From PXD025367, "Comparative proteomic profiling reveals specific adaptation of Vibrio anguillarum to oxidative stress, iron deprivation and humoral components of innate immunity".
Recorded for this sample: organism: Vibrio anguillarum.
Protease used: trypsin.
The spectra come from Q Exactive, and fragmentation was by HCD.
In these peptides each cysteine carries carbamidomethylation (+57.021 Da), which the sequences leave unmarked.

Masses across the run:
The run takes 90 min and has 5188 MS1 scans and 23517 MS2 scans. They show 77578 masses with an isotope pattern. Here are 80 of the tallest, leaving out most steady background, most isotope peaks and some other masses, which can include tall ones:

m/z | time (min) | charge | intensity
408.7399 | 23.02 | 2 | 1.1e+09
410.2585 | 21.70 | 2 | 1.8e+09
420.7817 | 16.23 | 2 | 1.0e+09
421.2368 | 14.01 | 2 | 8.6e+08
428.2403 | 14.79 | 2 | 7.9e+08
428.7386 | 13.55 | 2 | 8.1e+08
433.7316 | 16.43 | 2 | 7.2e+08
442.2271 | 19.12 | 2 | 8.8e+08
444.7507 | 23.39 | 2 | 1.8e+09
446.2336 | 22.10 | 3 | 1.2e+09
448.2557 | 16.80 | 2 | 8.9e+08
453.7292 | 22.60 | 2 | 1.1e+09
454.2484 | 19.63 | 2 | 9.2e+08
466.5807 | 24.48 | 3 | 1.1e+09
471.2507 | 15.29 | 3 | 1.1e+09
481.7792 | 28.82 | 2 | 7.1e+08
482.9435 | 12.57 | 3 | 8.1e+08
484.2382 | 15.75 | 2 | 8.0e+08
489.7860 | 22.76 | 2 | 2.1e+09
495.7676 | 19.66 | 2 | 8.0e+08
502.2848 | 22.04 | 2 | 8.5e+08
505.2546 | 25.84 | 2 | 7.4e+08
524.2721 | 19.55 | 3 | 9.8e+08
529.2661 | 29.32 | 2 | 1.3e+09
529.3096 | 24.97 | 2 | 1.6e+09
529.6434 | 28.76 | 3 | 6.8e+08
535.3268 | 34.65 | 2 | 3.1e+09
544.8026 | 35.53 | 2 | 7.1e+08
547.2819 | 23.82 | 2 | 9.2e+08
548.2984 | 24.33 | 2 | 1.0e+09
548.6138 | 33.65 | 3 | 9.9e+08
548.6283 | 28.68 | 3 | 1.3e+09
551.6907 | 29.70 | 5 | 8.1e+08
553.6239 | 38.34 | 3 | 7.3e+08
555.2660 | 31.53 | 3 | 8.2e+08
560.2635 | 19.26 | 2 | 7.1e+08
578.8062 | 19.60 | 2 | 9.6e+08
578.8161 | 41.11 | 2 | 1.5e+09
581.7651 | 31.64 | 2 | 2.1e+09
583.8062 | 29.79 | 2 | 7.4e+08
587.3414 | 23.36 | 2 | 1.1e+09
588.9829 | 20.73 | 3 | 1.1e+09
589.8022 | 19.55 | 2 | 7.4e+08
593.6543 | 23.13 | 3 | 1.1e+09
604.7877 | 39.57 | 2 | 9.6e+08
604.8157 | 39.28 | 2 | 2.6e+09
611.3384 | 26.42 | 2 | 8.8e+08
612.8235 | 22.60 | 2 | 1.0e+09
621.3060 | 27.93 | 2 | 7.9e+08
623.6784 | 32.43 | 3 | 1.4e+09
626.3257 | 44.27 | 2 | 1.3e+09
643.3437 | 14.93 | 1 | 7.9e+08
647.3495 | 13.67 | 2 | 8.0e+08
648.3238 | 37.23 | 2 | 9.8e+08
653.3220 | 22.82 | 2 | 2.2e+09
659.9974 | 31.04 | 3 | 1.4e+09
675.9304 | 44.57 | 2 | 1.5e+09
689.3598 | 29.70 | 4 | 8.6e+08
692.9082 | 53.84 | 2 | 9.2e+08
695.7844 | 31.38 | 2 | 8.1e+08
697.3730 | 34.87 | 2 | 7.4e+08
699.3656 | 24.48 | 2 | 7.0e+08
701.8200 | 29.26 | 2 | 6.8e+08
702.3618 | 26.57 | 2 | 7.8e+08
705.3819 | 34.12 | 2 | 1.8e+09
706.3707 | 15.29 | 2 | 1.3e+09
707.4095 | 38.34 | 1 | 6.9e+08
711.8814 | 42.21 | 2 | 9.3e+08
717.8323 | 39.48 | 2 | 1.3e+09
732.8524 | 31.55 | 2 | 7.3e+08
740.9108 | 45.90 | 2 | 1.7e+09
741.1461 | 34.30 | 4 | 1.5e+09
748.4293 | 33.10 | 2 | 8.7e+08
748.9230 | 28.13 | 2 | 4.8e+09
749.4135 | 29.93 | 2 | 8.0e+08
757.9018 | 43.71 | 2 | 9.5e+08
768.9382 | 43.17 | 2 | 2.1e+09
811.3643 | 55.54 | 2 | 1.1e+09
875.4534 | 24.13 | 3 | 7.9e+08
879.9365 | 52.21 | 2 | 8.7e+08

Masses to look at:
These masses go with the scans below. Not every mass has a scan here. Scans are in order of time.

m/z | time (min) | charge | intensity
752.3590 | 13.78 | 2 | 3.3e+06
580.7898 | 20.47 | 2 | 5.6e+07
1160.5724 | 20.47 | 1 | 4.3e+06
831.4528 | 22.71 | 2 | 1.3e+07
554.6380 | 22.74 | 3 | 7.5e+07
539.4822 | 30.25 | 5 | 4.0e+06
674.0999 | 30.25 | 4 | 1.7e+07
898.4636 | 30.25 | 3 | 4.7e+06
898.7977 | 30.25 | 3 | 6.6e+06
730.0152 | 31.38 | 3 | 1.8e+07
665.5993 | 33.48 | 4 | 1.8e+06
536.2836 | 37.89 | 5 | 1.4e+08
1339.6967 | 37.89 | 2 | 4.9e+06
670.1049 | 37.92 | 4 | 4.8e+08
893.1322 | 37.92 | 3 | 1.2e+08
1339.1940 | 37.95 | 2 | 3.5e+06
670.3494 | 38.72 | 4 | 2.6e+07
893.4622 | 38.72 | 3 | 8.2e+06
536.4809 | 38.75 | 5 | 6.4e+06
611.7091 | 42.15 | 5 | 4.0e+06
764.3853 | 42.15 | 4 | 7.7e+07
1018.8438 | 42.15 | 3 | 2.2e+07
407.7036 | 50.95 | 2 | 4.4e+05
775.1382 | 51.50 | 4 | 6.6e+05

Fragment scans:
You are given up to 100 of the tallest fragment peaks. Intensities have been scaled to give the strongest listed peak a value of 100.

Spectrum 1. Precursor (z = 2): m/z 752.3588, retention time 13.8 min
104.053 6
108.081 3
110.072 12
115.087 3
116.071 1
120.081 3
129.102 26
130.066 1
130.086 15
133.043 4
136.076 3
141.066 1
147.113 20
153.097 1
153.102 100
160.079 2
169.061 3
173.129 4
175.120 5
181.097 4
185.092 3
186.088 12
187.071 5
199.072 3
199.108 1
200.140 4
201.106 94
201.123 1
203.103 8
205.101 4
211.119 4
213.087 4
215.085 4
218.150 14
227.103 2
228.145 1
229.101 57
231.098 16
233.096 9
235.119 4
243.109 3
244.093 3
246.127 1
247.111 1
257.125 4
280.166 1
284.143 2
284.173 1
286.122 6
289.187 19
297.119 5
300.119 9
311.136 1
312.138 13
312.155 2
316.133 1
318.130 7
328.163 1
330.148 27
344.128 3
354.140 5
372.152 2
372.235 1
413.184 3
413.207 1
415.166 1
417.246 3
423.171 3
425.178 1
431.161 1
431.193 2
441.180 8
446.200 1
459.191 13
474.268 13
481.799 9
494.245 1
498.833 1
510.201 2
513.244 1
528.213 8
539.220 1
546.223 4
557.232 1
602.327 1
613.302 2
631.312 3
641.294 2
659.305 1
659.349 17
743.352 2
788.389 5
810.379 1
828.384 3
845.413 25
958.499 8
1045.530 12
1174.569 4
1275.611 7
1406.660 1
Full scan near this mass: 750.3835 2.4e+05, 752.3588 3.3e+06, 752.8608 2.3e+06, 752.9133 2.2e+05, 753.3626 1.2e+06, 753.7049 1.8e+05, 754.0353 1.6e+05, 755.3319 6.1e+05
Peptide: PMTESLGEGQGQAAK, 99%
Assignments:
M immonium	104.053
y(1)-18	129.102
y(1)-17	130.086
y(1)	147.113
int. GE-18	169.061
int. GQ	186.088
int. GE	187.071
y(2)-18	200.140
a(2)	201.106
y(2)-17	201.123
int. TE-28	203.103
int. MT-28	205.101
int. TE-18	213.087
int. MT-18	215.085
y(2)	218.150
b(2)	229.101
int. TE	231.098
int. MT	233.096
int. GQG	243.109
int. GEG	244.093
int. GQA	257.125
y(3)	289.187
int. TES-18	300.119
b(3)-18	312.138
int. TES	318.130
int. GQAA	328.163
b(3)	330.148
int. GEGQ	372.152
y(4)	417.246
a(4)	431.193
b(4)-18	441.180
b(4)	459.191
y(5)	474.268
b(5)-18	528.213
b(5)	546.223
y(6)	602.327
a(6)	631.312
b(6)-18	641.294
b(6)	659.305
y(7)	659.349
prec-18^2	743.352
y(8)	788.389
y(9)-17	828.384
y(9)	845.413
y(10)	958.499
y(11)	1045.530
y(12)	1174.569
y(13)	1275.611
y(14)	1406.660

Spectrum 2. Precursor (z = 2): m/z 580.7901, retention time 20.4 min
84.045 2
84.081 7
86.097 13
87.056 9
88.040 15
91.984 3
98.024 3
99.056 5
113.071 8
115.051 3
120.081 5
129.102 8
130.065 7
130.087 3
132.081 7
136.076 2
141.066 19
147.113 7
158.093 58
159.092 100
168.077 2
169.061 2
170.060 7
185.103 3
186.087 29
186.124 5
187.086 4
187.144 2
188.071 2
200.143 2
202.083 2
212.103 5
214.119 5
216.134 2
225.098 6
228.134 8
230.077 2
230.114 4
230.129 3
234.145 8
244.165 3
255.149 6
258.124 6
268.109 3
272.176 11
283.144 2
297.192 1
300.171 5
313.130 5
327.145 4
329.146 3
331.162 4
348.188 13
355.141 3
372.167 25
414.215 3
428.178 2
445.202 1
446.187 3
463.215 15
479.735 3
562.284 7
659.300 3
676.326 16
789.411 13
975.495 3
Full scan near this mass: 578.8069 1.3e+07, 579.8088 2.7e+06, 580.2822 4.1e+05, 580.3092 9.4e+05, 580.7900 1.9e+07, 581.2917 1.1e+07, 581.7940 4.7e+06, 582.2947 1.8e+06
Peptide: NAWLNVDNSK, 99%
Assignments:
K-17 immonium	84.081
L/I immonium	86.097
a(1)	87.056
D immonium	88.040
y(1)-18	129.102
y(1)-17	130.087
y(1)	147.113
a(2)	158.093
W immonium	159.092
b(2)-18	168.077
b(2)-17	169.061
b(2)	186.087
int. NV-28	186.124
int. NS	202.083
int. NV	214.119
y(2)-18	216.134
int. LN	228.134
int. DN	230.077
int. AW-28	230.129
y(2)	234.145
int. AW	258.124
int. WL-28	272.176
int. WL	300.171
int. NVD	329.146
y(3)-17	331.162
y(3)	348.188
b(3)-17	355.141
b(3)	372.167
int. WLN	414.215
y(4)-18	445.202
y(4)-17	446.187
y(4)	463.215
y(8)-17^2	479.735
y(5)	562.284
y(6)-17	659.300
y(6)	676.326
y(7)	789.411
y(8)	975.495

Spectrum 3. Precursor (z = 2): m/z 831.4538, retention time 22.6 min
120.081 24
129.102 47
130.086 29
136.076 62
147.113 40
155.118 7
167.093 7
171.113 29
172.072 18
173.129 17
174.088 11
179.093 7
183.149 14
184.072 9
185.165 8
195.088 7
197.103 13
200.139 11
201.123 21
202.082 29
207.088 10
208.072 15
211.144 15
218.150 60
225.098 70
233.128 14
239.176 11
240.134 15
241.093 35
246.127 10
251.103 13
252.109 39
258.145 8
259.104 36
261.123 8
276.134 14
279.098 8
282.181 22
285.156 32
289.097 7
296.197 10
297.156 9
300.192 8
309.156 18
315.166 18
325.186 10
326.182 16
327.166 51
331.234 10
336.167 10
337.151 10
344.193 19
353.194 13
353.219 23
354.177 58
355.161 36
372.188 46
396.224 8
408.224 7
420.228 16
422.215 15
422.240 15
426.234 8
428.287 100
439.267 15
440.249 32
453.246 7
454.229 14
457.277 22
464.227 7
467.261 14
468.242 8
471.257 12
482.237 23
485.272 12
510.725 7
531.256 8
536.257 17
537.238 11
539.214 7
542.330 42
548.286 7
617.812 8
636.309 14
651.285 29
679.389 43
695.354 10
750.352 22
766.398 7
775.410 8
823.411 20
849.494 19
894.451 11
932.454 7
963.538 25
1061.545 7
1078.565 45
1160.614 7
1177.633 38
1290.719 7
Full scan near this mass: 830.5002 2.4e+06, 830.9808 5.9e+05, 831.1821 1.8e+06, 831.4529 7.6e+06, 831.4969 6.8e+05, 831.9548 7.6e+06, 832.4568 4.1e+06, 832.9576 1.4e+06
Peptide: IGNSLVDNGIHNPLAK, 99%
Assignments:
y(1)-18	129.102
y(1)-17	130.086
y(1)	147.113
b(2)	171.113
y(2)-18	200.139
y(2)-17	201.123
y(2)	218.150
int. GNS-18	241.093
int. GNS	259.104
int. PLA	282.181
b(3)	285.156
int. NSL-18	297.156
int. SLV	300.192
int. NSL	315.166
int. NPL	325.186
y(3)	331.234
a(4)	344.193
b(4)-18	354.177
b(4)-17	355.161
b(4)	372.188
int. NPLA	396.224
int. NGIH	422.215
y(4)	428.287
a(5)	457.277
b(5)-18	467.261
b(5)-17	468.242
b(5)	485.272
y(5)	542.330
b(12)^2	617.812
y(6)	679.389
y(15)-17^2	766.398
y(8)	849.494
y(9)	963.538
y(10)-17	1061.545
y(10)	1078.565
y(11)-17	1160.614
y(11)	1177.633
y(12)	1290.719

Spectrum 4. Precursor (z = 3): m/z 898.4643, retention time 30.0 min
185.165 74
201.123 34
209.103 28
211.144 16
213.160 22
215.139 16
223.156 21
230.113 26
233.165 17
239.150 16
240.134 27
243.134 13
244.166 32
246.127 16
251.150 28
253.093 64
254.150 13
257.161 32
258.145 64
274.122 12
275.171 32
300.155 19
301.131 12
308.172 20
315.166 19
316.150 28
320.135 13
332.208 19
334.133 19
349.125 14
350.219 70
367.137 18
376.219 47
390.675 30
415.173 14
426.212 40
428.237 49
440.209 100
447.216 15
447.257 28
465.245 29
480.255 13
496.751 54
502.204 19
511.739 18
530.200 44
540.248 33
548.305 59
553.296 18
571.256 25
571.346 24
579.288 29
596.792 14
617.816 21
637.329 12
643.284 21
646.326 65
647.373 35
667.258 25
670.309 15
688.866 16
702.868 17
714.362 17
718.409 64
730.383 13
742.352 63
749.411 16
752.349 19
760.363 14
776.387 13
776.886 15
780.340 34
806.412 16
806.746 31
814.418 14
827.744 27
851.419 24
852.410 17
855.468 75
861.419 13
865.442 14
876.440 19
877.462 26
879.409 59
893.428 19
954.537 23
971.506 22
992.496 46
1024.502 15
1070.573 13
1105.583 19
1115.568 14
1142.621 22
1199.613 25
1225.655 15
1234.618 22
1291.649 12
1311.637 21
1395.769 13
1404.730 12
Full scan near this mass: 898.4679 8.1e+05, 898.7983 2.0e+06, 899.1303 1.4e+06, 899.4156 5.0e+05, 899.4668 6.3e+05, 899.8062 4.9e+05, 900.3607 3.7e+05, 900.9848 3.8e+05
Peptide: VIHDNYHIIEGLM[Oxidation]STVHAVTATQK, 99%
Assignments:
a(2)	185.165
int. TV	201.123
int. HA	209.103
b(2)	213.160
int. IE-28	215.139
int. IH-28	223.156
int. TQ	230.113
int. IE	243.134
int. IH	251.150
int. HD	253.093
y(2)-18	257.161
y(2)-17	258.145
y(2)	275.171
int. IEG	300.155
int. YH	301.131
int. VHA	308.172
b(3)-18	332.208
b(3)	350.219
int. HDN	367.137
y(3)	376.219
int. NYH	415.173
y(8)^2	428.237
b(7)^2	440.209
y(4)	447.257
b(4)	465.245
b(8)^2	496.751
int. HDNY	530.200
y(5)	548.305
b(9)^2	553.296
b(5)	579.288
b(10)^2	617.816
b(11)^2	646.326
y(6)	647.373
b(12)^2	702.868
a(6)	714.362
y(7)	718.409
y(14)^2	730.383
b(6)	742.352
b(13)^2	776.387
b(13)^2 M+1	776.886
y(22)^3	827.744
a(7)	851.419
y(8)	855.468
b(15)-18^2	861.419
y(23)^3	865.442
b(7)	879.409
y(9)	954.537
b(8)	992.496
b(9)	1105.583
y(11)	1142.621
y(12)-64	1225.655
b(10)	1234.618
b(11)	1291.649
y(14)-64	1395.769
b(12)	1404.730

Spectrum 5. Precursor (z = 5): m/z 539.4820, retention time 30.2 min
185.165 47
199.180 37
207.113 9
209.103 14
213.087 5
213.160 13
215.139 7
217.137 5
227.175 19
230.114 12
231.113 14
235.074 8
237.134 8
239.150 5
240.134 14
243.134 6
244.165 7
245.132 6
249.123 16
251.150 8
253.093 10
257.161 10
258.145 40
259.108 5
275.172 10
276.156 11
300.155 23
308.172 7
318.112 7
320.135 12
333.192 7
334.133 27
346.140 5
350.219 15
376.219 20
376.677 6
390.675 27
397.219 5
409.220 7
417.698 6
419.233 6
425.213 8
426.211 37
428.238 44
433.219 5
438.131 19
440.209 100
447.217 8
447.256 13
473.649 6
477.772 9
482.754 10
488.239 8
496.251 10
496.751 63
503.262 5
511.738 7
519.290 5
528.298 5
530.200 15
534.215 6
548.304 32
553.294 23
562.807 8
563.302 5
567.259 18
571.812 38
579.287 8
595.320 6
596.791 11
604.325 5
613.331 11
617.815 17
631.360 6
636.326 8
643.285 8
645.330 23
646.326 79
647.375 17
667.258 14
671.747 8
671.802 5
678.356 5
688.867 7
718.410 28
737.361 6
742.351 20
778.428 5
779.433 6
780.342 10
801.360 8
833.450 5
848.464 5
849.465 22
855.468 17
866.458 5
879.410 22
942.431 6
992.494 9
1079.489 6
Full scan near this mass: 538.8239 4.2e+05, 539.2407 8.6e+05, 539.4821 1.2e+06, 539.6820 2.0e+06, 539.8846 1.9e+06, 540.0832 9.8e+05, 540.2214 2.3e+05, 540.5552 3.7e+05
Same neutral mass as scan 4, in a different charge state and at about the same time. The peaks in common include that scan's y(2), y(3), y(4), y(5), y(6), y(7), y(8) and y(8)^2.
Peptide: VIHDNYHIIEGLM[Oxidation]STVHAVTATQK, 99%
Assignments:
a(2)	185.165
int. II-28	199.180
int. HA	209.103
b(2)	213.160
int. IE-28	215.139
int. II	227.175
int. TQ	230.114
int. M[Oxidation]S	235.074
int. VH	237.134
int. IE	243.134
int. IH	251.150
int. HD	253.093
y(2)-18	257.161
y(2)-17	258.145
y(2)	275.172
int. IEG	300.155
int. VHA	308.172
b(3)	350.219
y(3)	376.219
int. TVHA	409.220
y(8)-18^2	419.233
int. STVH	425.213
y(8)^2	428.238
b(7)^2	440.209
y(4)	447.256
y(9)^2	477.772
b(8)-17^2	488.239
b(8)^2	496.751
y(10)-18^2	519.290
y(10)^2	528.298
int. HDNY	530.200
y(5)	548.304
b(9)^2	553.294
y(11)-18^2	562.807
y(11)-17^2	563.302
y(11)^2	571.812
b(5)	579.287
y(12)-64^2	613.331
b(10)^2	617.815
y(12)-18^2	636.326
y(12)^2	645.330
b(11)^2	646.326
y(6)	647.375
y(7)	718.410
b(6)	742.351
y(8)	855.468
b(7)	879.410
b(8)	992.494

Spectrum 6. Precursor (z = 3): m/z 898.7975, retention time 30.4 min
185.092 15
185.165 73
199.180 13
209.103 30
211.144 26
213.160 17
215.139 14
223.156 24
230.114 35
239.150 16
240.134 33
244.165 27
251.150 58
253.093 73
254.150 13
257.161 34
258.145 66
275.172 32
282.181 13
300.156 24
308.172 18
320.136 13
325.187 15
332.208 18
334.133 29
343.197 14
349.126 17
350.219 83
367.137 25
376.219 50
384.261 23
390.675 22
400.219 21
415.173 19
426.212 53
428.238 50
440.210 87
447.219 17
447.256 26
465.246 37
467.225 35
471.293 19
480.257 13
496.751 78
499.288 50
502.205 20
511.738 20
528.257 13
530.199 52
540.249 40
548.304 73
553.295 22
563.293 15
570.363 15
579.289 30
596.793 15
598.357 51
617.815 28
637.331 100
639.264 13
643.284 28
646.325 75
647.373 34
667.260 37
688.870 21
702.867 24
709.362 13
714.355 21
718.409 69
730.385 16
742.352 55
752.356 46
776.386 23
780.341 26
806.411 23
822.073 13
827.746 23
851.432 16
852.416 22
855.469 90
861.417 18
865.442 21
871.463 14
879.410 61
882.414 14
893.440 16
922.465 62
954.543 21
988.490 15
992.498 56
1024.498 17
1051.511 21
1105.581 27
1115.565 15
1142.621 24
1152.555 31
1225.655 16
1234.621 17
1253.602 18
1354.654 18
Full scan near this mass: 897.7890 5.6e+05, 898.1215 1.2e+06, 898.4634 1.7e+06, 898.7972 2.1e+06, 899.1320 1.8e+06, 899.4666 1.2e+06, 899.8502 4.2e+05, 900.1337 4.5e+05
Peptide: VIHDNYHIIEGLM[Oxidation]STVHAVTATQK isolated at M+1, 99%
Assignments:
a(2)	185.165
int. HA	209.103
b(2)	213.160
int. IH-28	223.156
int. TQ	230.114
int. IH	251.150
int. HD	253.093
y(2)-18	257.161
y(2)-17	258.145
y(2)	275.172
int. IEG	300.156
int. VHA	308.172
b(3)-18	332.208
int. AVTA	343.197
b(3)	350.219
int. HDN	367.137
y(3)	376.219
int. NYH	415.173
y(8)^2	428.238
b(7)^2	440.210
y(4)	447.256
b(4)	465.246
b(8)^2	496.751
int. NYHI	528.257
int. HDNY	530.199
y(5)	548.304
b(9)^2	553.295
b(5)	579.289
b(10)^2	617.815
b(11)^2	646.325
y(6)	647.373
b(12)^2	702.867
a(6)	714.355
y(7)	718.409
y(14)^2	730.385
b(6)	742.352
b(13)^2	776.386
y(22)^3	827.746
y(8)	855.469
y(23)^3	865.442
b(7)	879.410
y(9)	954.543
b(17)^2	988.490
b(8)	992.498
b(9)	1105.581
y(11)	1142.621
y(12)-64	1225.655
b(10)	1234.621

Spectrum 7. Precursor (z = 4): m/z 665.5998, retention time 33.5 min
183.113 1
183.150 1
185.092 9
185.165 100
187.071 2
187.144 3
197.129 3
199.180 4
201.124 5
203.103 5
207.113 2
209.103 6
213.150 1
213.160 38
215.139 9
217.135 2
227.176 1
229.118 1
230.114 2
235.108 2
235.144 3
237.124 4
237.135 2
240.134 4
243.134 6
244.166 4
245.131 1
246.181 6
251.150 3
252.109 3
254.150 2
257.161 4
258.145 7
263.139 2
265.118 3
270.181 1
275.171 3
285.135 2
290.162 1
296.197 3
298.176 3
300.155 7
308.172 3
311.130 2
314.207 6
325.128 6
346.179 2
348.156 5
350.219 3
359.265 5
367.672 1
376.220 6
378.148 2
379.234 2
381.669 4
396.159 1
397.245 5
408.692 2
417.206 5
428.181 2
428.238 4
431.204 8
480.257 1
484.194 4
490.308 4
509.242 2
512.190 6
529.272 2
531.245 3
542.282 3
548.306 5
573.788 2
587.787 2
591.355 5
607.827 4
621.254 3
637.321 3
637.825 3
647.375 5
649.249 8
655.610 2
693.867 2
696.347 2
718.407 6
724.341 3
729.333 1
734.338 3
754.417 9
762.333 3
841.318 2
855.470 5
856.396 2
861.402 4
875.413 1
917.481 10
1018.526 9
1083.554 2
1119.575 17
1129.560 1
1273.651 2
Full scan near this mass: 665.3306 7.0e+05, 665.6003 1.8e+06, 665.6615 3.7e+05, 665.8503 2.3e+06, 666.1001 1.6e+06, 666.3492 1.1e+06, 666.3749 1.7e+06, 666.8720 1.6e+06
Compared with scan 4, the neutral mass is about 34.00 Da lighter. Recurring here: that scan's b(3), y(2), y(3), y(5), y(6), y(7), y(8) and y(8)^2.
Peptide: VIHD[Dehydrated]NYHIIEGLMSTVHAVTATQK, 85%
Assignments:
int. TV-18	183.113
a(2)	185.165
int. EG	187.071
int. II-28	199.180
int. TV	201.124
int. HA	209.103
b(2)	213.160
int. IE-28	215.139
int. II	227.176
int. TQ	230.114
int. VH	237.135
int. IE	243.134
int. LM	245.131
int. IH	251.150
y(2)-18	257.161
y(2)-17	258.145
y(2)	275.171
int. IEG	300.155
int. VHA	308.172
b(3)	350.219
y(3)	376.220
y(8)^2	428.238
b(7)^2	431.204
int. HD[Dehydrated]NY	512.190
y(5)	548.306
b(11)^2	637.321
b(11)^2 M+1	637.825
y(6)	647.375
b(12)^2	693.867
a(6)	696.347
y(7)	718.407
b(6)	724.341
y(8)	855.470
b(7)	861.402

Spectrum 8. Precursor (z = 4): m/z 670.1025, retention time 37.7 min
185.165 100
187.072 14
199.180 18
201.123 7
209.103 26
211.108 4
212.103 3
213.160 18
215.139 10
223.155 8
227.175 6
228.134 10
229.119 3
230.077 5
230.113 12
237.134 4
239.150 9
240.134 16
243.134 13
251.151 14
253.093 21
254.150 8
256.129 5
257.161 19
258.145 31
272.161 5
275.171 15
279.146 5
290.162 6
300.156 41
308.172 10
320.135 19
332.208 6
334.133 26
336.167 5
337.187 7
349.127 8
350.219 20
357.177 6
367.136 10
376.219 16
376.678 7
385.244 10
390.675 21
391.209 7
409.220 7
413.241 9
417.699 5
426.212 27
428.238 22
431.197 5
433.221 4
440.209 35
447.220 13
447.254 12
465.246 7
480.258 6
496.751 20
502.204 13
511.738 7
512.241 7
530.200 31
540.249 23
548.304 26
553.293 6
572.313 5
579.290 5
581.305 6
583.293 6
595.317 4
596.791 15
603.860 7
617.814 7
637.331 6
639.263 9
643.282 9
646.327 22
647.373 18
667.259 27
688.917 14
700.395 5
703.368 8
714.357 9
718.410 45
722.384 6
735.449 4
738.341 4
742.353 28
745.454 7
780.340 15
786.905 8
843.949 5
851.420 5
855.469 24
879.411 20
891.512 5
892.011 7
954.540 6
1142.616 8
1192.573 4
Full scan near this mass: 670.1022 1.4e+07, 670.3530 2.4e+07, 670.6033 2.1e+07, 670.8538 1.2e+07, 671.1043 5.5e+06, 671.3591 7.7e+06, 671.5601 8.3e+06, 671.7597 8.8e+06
Relative to scan 4, the neutral mass is about 15.99 Da lighter. The peaks in common include that scan's y(4), y(5), y(6), y(7), y(8), y(8)^2, y(9) and y(11). Moved by the same mass, divided by the ion's charge: that scan's y(14)^2 to 722.384.
Peptide: VIHDNYHIIEGLMSTVHAVTATQK, 99%
Assignments:
a(2)	185.165
int. EG	187.072
int. II-28	199.180
int. TV	201.123
int. HA	209.103
int. TQ-18	212.103
b(2)	213.160
int. IE-28	215.139
int. IH-28	223.155
int. II	227.175
int. DN	230.077
int. TQ	230.113
int. VH	237.134
int. IE	243.134
int. IH	251.151
int. HD	253.093
int. AVT-18	254.150
y(2)-18	257.161
y(2)-17	258.145
int. AVT	272.161
y(2)	275.171
int. IEG	300.156
int. VHA	308.172
b(3)-18	332.208
b(3)	350.219
int. HDN	367.136
y(3)	376.219
int. TVHA	409.220
int. IIEG	413.241
y(8)^2	428.238
int. EGLM	431.197
b(7)^2	440.209
y(4)	447.254
b(4)	465.246
b(8)^2	496.751
int. HDNY	530.200
y(5)	548.304
b(9)^2	553.293
b(5)	579.290
b(10)^2	617.814
y(12)^2	637.331
b(11)^2	646.327
y(6)	647.373
y(7)-18	700.395
a(6)	714.357
y(7)	718.410
y(14)^2	722.384
b(6)	742.353
y(15)^2	786.905
a(7)	851.420
y(8)	855.469
b(7)	879.411
y(9)	954.540
y(11)	1142.616

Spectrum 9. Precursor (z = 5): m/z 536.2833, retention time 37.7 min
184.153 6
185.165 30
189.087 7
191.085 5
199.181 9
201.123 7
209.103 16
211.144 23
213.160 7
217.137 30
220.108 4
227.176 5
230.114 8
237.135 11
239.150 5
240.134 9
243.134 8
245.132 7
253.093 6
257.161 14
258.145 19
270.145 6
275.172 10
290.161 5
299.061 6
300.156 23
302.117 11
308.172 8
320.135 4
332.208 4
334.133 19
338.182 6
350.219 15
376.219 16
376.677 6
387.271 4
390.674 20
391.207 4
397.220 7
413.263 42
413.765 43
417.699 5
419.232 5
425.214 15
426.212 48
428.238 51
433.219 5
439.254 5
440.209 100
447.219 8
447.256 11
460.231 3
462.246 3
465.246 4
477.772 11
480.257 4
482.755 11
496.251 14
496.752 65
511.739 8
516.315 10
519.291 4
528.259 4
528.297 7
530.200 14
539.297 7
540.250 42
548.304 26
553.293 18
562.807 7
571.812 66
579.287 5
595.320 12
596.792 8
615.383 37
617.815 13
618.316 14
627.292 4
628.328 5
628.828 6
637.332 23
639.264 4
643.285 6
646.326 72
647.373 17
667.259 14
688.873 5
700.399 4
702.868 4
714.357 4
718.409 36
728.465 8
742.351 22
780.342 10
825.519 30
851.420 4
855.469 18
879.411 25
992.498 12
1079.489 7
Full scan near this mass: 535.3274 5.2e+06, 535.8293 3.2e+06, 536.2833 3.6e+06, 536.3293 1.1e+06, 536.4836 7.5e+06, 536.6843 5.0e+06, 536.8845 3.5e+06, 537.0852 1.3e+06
The same neutral mass as scan 8, at another charge and at about the same time. Recurring here: scan 8's y(3), y(4), y(5), y(6), y(7), y(8), y(8)^2 and y(12)^2.
Peptide: VIHDNYHIIEGLMSTVHAVTATQK, 99%
Assignments:
a(2)	185.165
int. ST	189.087
int. II-28	199.181
int. TV	201.123
int. HA	209.103
b(2)	213.160
int. II	227.176
int. TQ	230.114
int. VH	237.135
int. IE	243.134
int. HD	253.093
y(2)-18	257.161
y(2)-17	258.145
y(2)	275.172
int. IEG	300.156
int. VHA	308.172
b(3)-18	332.208
int. TVH	338.182
b(3)	350.219
y(3)	376.219
y(8)-18^2	419.232
int. STVH	425.214
y(8)^2	428.238
b(7)^2	440.209
y(4)	447.256
b(4)	465.246
y(9)^2	477.772
b(8)^2	496.752
y(10)-18^2	519.291
int. NYHI	528.259
y(10)^2	528.297
int. HDNY	530.200
y(5)	548.304
b(9)^2	553.293
y(11)-18^2	562.807
y(11)^2	571.812
b(5)	579.287
b(10)^2	617.815
b(10)^2 M+1	618.316
y(12)-18^2	628.328
y(12)-18^2 M+1	628.828
y(12)^2	637.332
b(11)^2	646.326
y(6)	647.373
y(7)-18	700.399
b(12)^2	702.868
a(6)	714.357
y(7)	718.409
b(6)	742.351
a(7)	851.420
y(8)	855.469
b(7)	879.411
b(8)	992.498
Probably co-isolated: LMPIVEIVR [z=2] - b(2) 245.132, y(3) 387.271, y(4) 516.315, y(5) 615.383, y(6) 728.465, y(7) 825.519

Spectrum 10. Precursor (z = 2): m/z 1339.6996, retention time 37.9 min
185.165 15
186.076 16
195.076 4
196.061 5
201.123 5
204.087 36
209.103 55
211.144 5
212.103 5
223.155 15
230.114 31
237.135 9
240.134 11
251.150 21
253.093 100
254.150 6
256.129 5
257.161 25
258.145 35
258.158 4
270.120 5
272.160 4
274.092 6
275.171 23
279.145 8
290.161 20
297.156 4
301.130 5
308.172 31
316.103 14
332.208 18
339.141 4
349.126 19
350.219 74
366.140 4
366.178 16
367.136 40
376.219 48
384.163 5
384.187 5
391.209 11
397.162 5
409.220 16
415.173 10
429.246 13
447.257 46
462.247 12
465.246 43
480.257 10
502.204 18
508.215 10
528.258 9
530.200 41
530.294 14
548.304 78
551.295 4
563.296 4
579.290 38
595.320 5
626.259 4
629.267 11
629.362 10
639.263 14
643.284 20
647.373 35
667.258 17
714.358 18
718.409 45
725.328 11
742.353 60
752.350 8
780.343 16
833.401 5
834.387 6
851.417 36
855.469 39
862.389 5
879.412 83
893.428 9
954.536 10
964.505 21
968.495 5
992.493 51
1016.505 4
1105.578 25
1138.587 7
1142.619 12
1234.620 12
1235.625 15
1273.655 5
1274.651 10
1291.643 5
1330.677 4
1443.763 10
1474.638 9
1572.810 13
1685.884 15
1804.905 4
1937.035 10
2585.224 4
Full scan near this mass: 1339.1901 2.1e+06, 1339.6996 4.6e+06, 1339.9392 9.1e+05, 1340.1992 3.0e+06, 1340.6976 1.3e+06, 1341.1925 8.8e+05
Peptide: VIHDNYHIIEGLMSTVHAVTATQK isolated at M+1, 99%
Assignments:
a(2)	185.165
int. TV	201.123
int. HA	209.103
int. TQ-18	212.103
int. IH-28	223.155
int. TQ	230.114
int. VH	237.135
int. IH	251.150
int. HD	253.093
int. AVT-18	254.150
y(2)-18	257.161
y(2)-17	258.145
int. AVT	272.160
y(2)	275.171
int. YH	301.130
int. VHA	308.172
b(3)-18	332.208
b(3)	350.219
int. IHD	366.178
int. HDN	367.136
y(3)	376.219
int. TVHA	409.220
int. NYH	415.173
y(4)-18	429.246
y(4)	447.257
b(4)	465.246
int. NYHI	528.258
int. HDNY	530.200
y(5)-18	530.294
y(5)	548.304
a(5)	551.295
b(5)	579.290
y(6)-18	629.362
y(6)	647.373
a(6)	714.358
y(7)	718.409
b(6)-17	725.328
b(6)	742.353
a(7)	851.417
y(8)	855.469
b(7)-17	862.389
b(7)	879.412
y(9)	954.536
a(8)	964.505
b(8)	992.493
b(9)	1105.578
y(11)	1142.619
b(10)	1234.620
b(10) M+1	1235.625
y(12)	1273.655
y(12) M+1	1274.651
b(11)	1291.643
prec-17^2	1330.677
y(14)	1443.763
y(15)	1572.810
y(16)	1685.884
b(16)-18	1804.905

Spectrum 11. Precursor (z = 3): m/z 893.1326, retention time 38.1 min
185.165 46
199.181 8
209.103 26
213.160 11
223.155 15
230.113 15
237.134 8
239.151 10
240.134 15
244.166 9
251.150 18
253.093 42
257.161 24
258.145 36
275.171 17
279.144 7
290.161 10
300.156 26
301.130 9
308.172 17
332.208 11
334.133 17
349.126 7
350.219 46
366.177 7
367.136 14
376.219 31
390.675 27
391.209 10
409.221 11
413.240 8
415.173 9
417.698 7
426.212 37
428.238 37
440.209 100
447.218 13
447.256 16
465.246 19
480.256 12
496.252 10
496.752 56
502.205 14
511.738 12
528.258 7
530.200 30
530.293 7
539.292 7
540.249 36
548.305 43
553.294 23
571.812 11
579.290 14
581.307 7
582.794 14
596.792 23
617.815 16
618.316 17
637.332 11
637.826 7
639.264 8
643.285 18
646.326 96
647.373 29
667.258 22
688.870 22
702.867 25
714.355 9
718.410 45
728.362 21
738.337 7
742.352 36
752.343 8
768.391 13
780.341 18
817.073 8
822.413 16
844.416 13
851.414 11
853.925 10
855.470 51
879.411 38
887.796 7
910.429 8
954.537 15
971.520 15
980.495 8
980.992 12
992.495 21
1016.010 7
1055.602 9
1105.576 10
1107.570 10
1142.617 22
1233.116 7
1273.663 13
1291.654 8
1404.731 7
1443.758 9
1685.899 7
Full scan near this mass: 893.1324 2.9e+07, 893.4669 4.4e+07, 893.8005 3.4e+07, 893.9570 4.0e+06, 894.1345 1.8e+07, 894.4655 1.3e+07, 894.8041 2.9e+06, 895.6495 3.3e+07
Same neutral mass as scan 9, at another charge and at about the same time. The peaks in common include that scan's y(4), y(5), y(6), y(7), y(8), y(8)^2, y(11)^2 and y(12)^2.
Peptide: VIHDNYHIIEGLMSTVHAVTATQK, 99%
Assignments:
a(2)	185.165
int. HA	209.103
b(2)	213.160
int. IH-28	223.155
int. TQ	230.113
int. VH	237.134
int. IH	251.150
int. HD	253.093
y(2)-18	257.161
y(2)-17	258.145
y(2)	275.171
int. IEG	300.156
int. YH	301.130
int. VHA	308.172
b(3)-18	332.208
b(3)	350.219
int. IHD	366.177
int. HDN	367.136
y(3)	376.219
int. TVHA	409.221
int. IIEG	413.240
int. NYH	415.173
y(8)^2	428.238
b(7)^2	440.209
y(4)	447.256
b(4)	465.246
b(8)^2	496.752
int. NYHI	528.258
int. HDNY	530.200
y(5)-18	530.293
y(5)	548.305
b(9)^2	553.294
y(11)^2	571.812
b(5)	579.290
b(10)^2	617.815
b(10)^2 M+1	618.316
y(12)^2	637.332
b(11)^2	646.326
y(6)	647.373
b(12)^2	702.867
a(6)	714.355
y(7)	718.410
b(6)	742.352
b(13)^2	768.391
y(22)^3	822.413
a(7)	851.414
y(8)	855.470
b(7)	879.411
y(9)	954.537
b(17)^2	980.495
b(17)^2 M+1	980.992
b(8)	992.495
b(18)^2	1016.010
b(9)	1105.576
y(11)	1142.617
y(22)^2	1233.116
y(12)	1273.663
b(11)	1291.654
b(12)	1404.731
y(14)	1443.758
y(16)	1685.899

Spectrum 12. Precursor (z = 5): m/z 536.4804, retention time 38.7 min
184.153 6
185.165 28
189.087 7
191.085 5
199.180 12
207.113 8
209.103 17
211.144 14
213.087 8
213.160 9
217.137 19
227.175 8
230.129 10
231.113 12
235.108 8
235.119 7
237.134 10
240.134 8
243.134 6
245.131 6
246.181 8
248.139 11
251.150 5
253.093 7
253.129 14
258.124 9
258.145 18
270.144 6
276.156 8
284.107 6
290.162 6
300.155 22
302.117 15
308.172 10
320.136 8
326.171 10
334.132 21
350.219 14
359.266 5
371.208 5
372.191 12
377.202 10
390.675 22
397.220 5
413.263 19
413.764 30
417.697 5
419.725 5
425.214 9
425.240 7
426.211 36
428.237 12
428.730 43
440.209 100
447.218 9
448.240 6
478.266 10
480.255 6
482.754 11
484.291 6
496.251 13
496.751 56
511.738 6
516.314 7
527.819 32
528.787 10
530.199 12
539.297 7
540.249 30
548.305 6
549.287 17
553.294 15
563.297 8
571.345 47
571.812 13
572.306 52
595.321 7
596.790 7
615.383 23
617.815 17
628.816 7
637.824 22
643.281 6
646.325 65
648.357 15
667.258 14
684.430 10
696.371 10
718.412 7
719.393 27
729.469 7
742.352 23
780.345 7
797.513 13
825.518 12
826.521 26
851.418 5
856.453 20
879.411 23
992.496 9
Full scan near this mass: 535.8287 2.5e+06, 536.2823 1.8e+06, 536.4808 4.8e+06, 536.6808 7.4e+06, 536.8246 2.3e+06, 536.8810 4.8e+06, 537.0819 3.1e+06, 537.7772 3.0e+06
Against scan 8, the neutral mass is about 0.98 Da heavier. Recurring here: scan 8's b(3), b(6), b(7), b(7)^2, b(8)^2, b(9)^2, b(10)^2 and b(11)^2. Moved by the same mass: scan 8's y(2) to 276.156, y(3) to 377.202, y(4) to 448.240, y(5) to 549.287, y(6) to 648.357.
Peptide: VIHDNYHIIEGLMSTVHAVTATQ[Deamidated]K, 99%
Assignments:
a(2)	185.165
int. ST	189.087
int. II-28	199.180
int. HA	209.103
b(2)	213.160
int. LM-28	217.137
int. II	227.175
int. VH	237.134
int. IE	243.134
int. LM	245.131
int. IH	251.150
int. HD	253.093
y(2)-18	258.145
y(2)	276.156
int. IEG	300.155
int. VHA	308.172
b(3)	350.219
y(3)	377.202
y(8)-18^2	419.725
int. STVH	425.214
y(8)^2	428.730
b(7)^2	440.209
y(4)	448.240
y(9)^2	478.266
b(8)^2	496.751
y(10)^2	528.787
int. HDNY	530.199
y(5)	549.287
b(9)^2	553.294
y(11)-18^2	563.297
y(11)^2	572.306
b(10)^2	617.815
y(12)-18^2	628.816
y(12)^2	637.824
b(11)^2	646.325
y(6)	648.357
y(7)	719.393
b(6)	742.352
a(7)	851.418
y(8)	856.453
b(7)	879.411
b(8)	992.496

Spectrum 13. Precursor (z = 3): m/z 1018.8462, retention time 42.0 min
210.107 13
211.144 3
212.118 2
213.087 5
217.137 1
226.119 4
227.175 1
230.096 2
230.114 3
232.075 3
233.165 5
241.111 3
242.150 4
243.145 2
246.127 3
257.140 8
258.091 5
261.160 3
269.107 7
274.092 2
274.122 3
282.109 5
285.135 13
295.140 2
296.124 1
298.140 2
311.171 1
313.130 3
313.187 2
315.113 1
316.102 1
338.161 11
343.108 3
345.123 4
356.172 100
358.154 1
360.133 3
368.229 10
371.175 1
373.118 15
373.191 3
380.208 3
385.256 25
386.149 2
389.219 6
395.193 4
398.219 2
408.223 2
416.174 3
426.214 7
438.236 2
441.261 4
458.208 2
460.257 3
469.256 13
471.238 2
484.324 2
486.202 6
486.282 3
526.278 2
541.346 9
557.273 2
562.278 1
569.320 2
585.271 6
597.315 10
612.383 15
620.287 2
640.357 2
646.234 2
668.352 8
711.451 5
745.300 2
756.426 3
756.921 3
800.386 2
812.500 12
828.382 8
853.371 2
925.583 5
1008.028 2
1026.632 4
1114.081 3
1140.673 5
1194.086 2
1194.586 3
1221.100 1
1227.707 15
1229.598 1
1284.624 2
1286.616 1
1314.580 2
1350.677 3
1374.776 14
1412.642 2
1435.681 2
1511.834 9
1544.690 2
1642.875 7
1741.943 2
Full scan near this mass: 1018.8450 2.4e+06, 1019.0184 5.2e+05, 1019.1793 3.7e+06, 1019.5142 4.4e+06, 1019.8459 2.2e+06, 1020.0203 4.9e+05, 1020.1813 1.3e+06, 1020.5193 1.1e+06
Peptide: AHFLQACPDCLVMHFSNTITVAGVPIR, 99%
Assignments:
int. PI	211.144
int. PD	213.087
int. CP-28	230.096
int. AC	232.075
int. FL-28	233.165
int. MH-28	241.111
int. LQ	242.150
int. CL-28	246.127
int. HF-28	257.140
int. CP	258.091
int. FL	261.160
int. MH	269.107
int. CL	274.122
int. HF	285.135
int. LQA	313.187
b(3)-18	338.161
b(3)	356.172
int. QAC	360.133
y(3)-17	368.229
int. CPD	373.118
int. CLV	373.191
y(3)	385.256
int. FLQ	389.219
int. HFL	398.219
int. MHF	416.174
a(4)	441.261
int. FLQA	460.257
b(4)	469.256
y(4)	484.324
int. PDCL	486.202
int. HFLQ	526.278
y(5)	541.346
a(5)	569.320
int. PDCLV	585.271
b(5)	597.315
y(6)	612.383
a(6)	640.357
b(6)	668.352
y(7)	711.451
y(14)^2	756.426
a(7)	800.386
y(8)	812.500
b(7)	828.382
y(9)	925.583
y(18)^2	1008.028
y(10)	1026.632
y(20)^2	1114.081
y(11)	1140.673
y(21)^2	1194.086
y(21)^2 M+1	1194.586
y(22)-17^2	1221.100
y(12)	1227.707
y(22)^2	1229.598
y(23)-18^2	1284.624
y(13)	1374.776
b(12)	1412.642
y(14)	1511.834
y(15)	1642.875
y(16)	1741.943

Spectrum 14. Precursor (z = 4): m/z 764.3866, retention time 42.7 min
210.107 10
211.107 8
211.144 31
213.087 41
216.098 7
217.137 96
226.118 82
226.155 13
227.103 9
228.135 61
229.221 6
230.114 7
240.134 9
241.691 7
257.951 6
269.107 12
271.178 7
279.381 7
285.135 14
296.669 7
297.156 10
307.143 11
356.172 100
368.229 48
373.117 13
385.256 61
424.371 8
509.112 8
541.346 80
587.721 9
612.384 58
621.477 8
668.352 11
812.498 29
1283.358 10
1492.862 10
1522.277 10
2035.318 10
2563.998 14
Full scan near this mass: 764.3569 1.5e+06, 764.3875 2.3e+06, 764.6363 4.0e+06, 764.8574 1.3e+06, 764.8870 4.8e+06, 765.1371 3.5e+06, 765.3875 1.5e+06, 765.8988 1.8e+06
Same neutral mass as scan 13, in a different charge state. The peaks in common include scan 13's b(3), b(6), y(3), y(5), y(6) and y(8).
Peptide: AHFLQACPDCLVMHFSNTITVAGVPIR, 60%
Assignments:
int. PI	211.144
int. PD	213.087
int. NT	216.098
int. VAG	228.135
int. MH	269.107
y(5)^2	271.178
int. HF	285.135
b(3)	356.172
y(3)-17	368.229
int. CPD	373.117
y(3)	385.256
y(5)	541.346
y(6)	612.384
b(6)	668.352
y(8)	812.498

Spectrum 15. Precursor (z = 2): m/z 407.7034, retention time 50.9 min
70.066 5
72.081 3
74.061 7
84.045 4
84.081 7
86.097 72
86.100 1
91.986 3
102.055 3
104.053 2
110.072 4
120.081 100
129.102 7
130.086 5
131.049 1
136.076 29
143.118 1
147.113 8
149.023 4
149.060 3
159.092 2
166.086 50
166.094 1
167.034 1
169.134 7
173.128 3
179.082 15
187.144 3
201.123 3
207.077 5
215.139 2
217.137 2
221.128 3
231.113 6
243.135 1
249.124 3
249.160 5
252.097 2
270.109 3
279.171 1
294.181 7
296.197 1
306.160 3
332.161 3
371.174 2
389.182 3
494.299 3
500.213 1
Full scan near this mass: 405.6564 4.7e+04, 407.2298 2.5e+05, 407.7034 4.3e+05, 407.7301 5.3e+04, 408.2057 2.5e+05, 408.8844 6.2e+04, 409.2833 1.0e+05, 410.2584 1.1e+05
Peptide: no peptide assigned

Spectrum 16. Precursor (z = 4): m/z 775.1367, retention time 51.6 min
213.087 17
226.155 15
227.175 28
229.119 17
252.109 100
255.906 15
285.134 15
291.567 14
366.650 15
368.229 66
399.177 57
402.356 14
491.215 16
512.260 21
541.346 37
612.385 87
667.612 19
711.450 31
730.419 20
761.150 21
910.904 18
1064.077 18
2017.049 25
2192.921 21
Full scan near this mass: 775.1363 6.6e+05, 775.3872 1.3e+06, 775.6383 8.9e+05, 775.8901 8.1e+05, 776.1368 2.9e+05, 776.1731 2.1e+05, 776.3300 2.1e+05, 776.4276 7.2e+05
Peptide: [Carbamyl]-AHFLQACPDCLVMHFSNTITVAGVPIR, 40%
Assignments:
int. PD	213.087
b(2)	252.109
int. HF	285.134
y(3)-17	368.229
b(3)	399.177
b(4)	512.260
y(5)	541.346
y(6)	612.385
y(7)	711.450

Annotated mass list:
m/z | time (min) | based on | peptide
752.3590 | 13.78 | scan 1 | PMTESLGEGQGQAAK
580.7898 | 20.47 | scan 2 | NAWLNVDNSK
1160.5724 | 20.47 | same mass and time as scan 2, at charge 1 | NAWLNVDNSK
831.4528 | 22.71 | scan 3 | IGNSLVDNGIHNPLAK
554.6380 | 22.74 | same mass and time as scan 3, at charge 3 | IGNSLVDNGIHNPLAK
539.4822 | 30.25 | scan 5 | VIHDNYHIIEGLM[Oxidation]STVHAVTATQK
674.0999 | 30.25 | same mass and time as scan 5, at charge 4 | VIHDNYHIIEGLM[Oxidation]STVHAVTATQK
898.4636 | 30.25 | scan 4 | VIHDNYHIIEGLM[Oxidation]STVHAVTATQK
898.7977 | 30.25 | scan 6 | VIHDNYHIIEGLM[Oxidation]STVHAVTATQK isolated at M+1
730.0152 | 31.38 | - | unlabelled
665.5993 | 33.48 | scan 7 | VIHD[Dehydrated]NYHIIEGLMSTVHAVTATQK
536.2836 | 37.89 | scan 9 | VIHDNYHIIEGLMSTVHAVTATQK
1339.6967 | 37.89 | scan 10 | VIHDNYHIIEGLMSTVHAVTATQK isolated at M+1
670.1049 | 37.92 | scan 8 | VIHDNYHIIEGLMSTVHAVTATQK
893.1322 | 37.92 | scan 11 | VIHDNYHIIEGLMSTVHAVTATQK
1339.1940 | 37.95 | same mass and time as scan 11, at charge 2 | VIHDNYHIIEGLMSTVHAVTATQK
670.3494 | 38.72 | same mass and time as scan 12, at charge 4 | VIHDNYHIIEGLMSTVHAVTATQ[Deamidated]K
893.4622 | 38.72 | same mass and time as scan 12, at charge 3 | VIHDNYHIIEGLMSTVHAVTATQ[Deamidated]K
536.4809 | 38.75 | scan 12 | VIHDNYHIIEGLMSTVHAVTATQ[Deamidated]K
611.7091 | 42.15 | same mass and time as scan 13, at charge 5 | AHFLQACPDCLVMHFSNTITVAGVPIR
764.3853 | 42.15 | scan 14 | AHFLQACPDCLVMHFSNTITVAGVPIR (uncertain)
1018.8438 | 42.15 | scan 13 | AHFLQACPDCLVMHFSNTITVAGVPIR
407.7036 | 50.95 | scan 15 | unlabelled
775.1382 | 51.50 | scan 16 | [Carbamyl]-AHFLQACPDCLVMHFSNTITVAGVPIR (only a guess)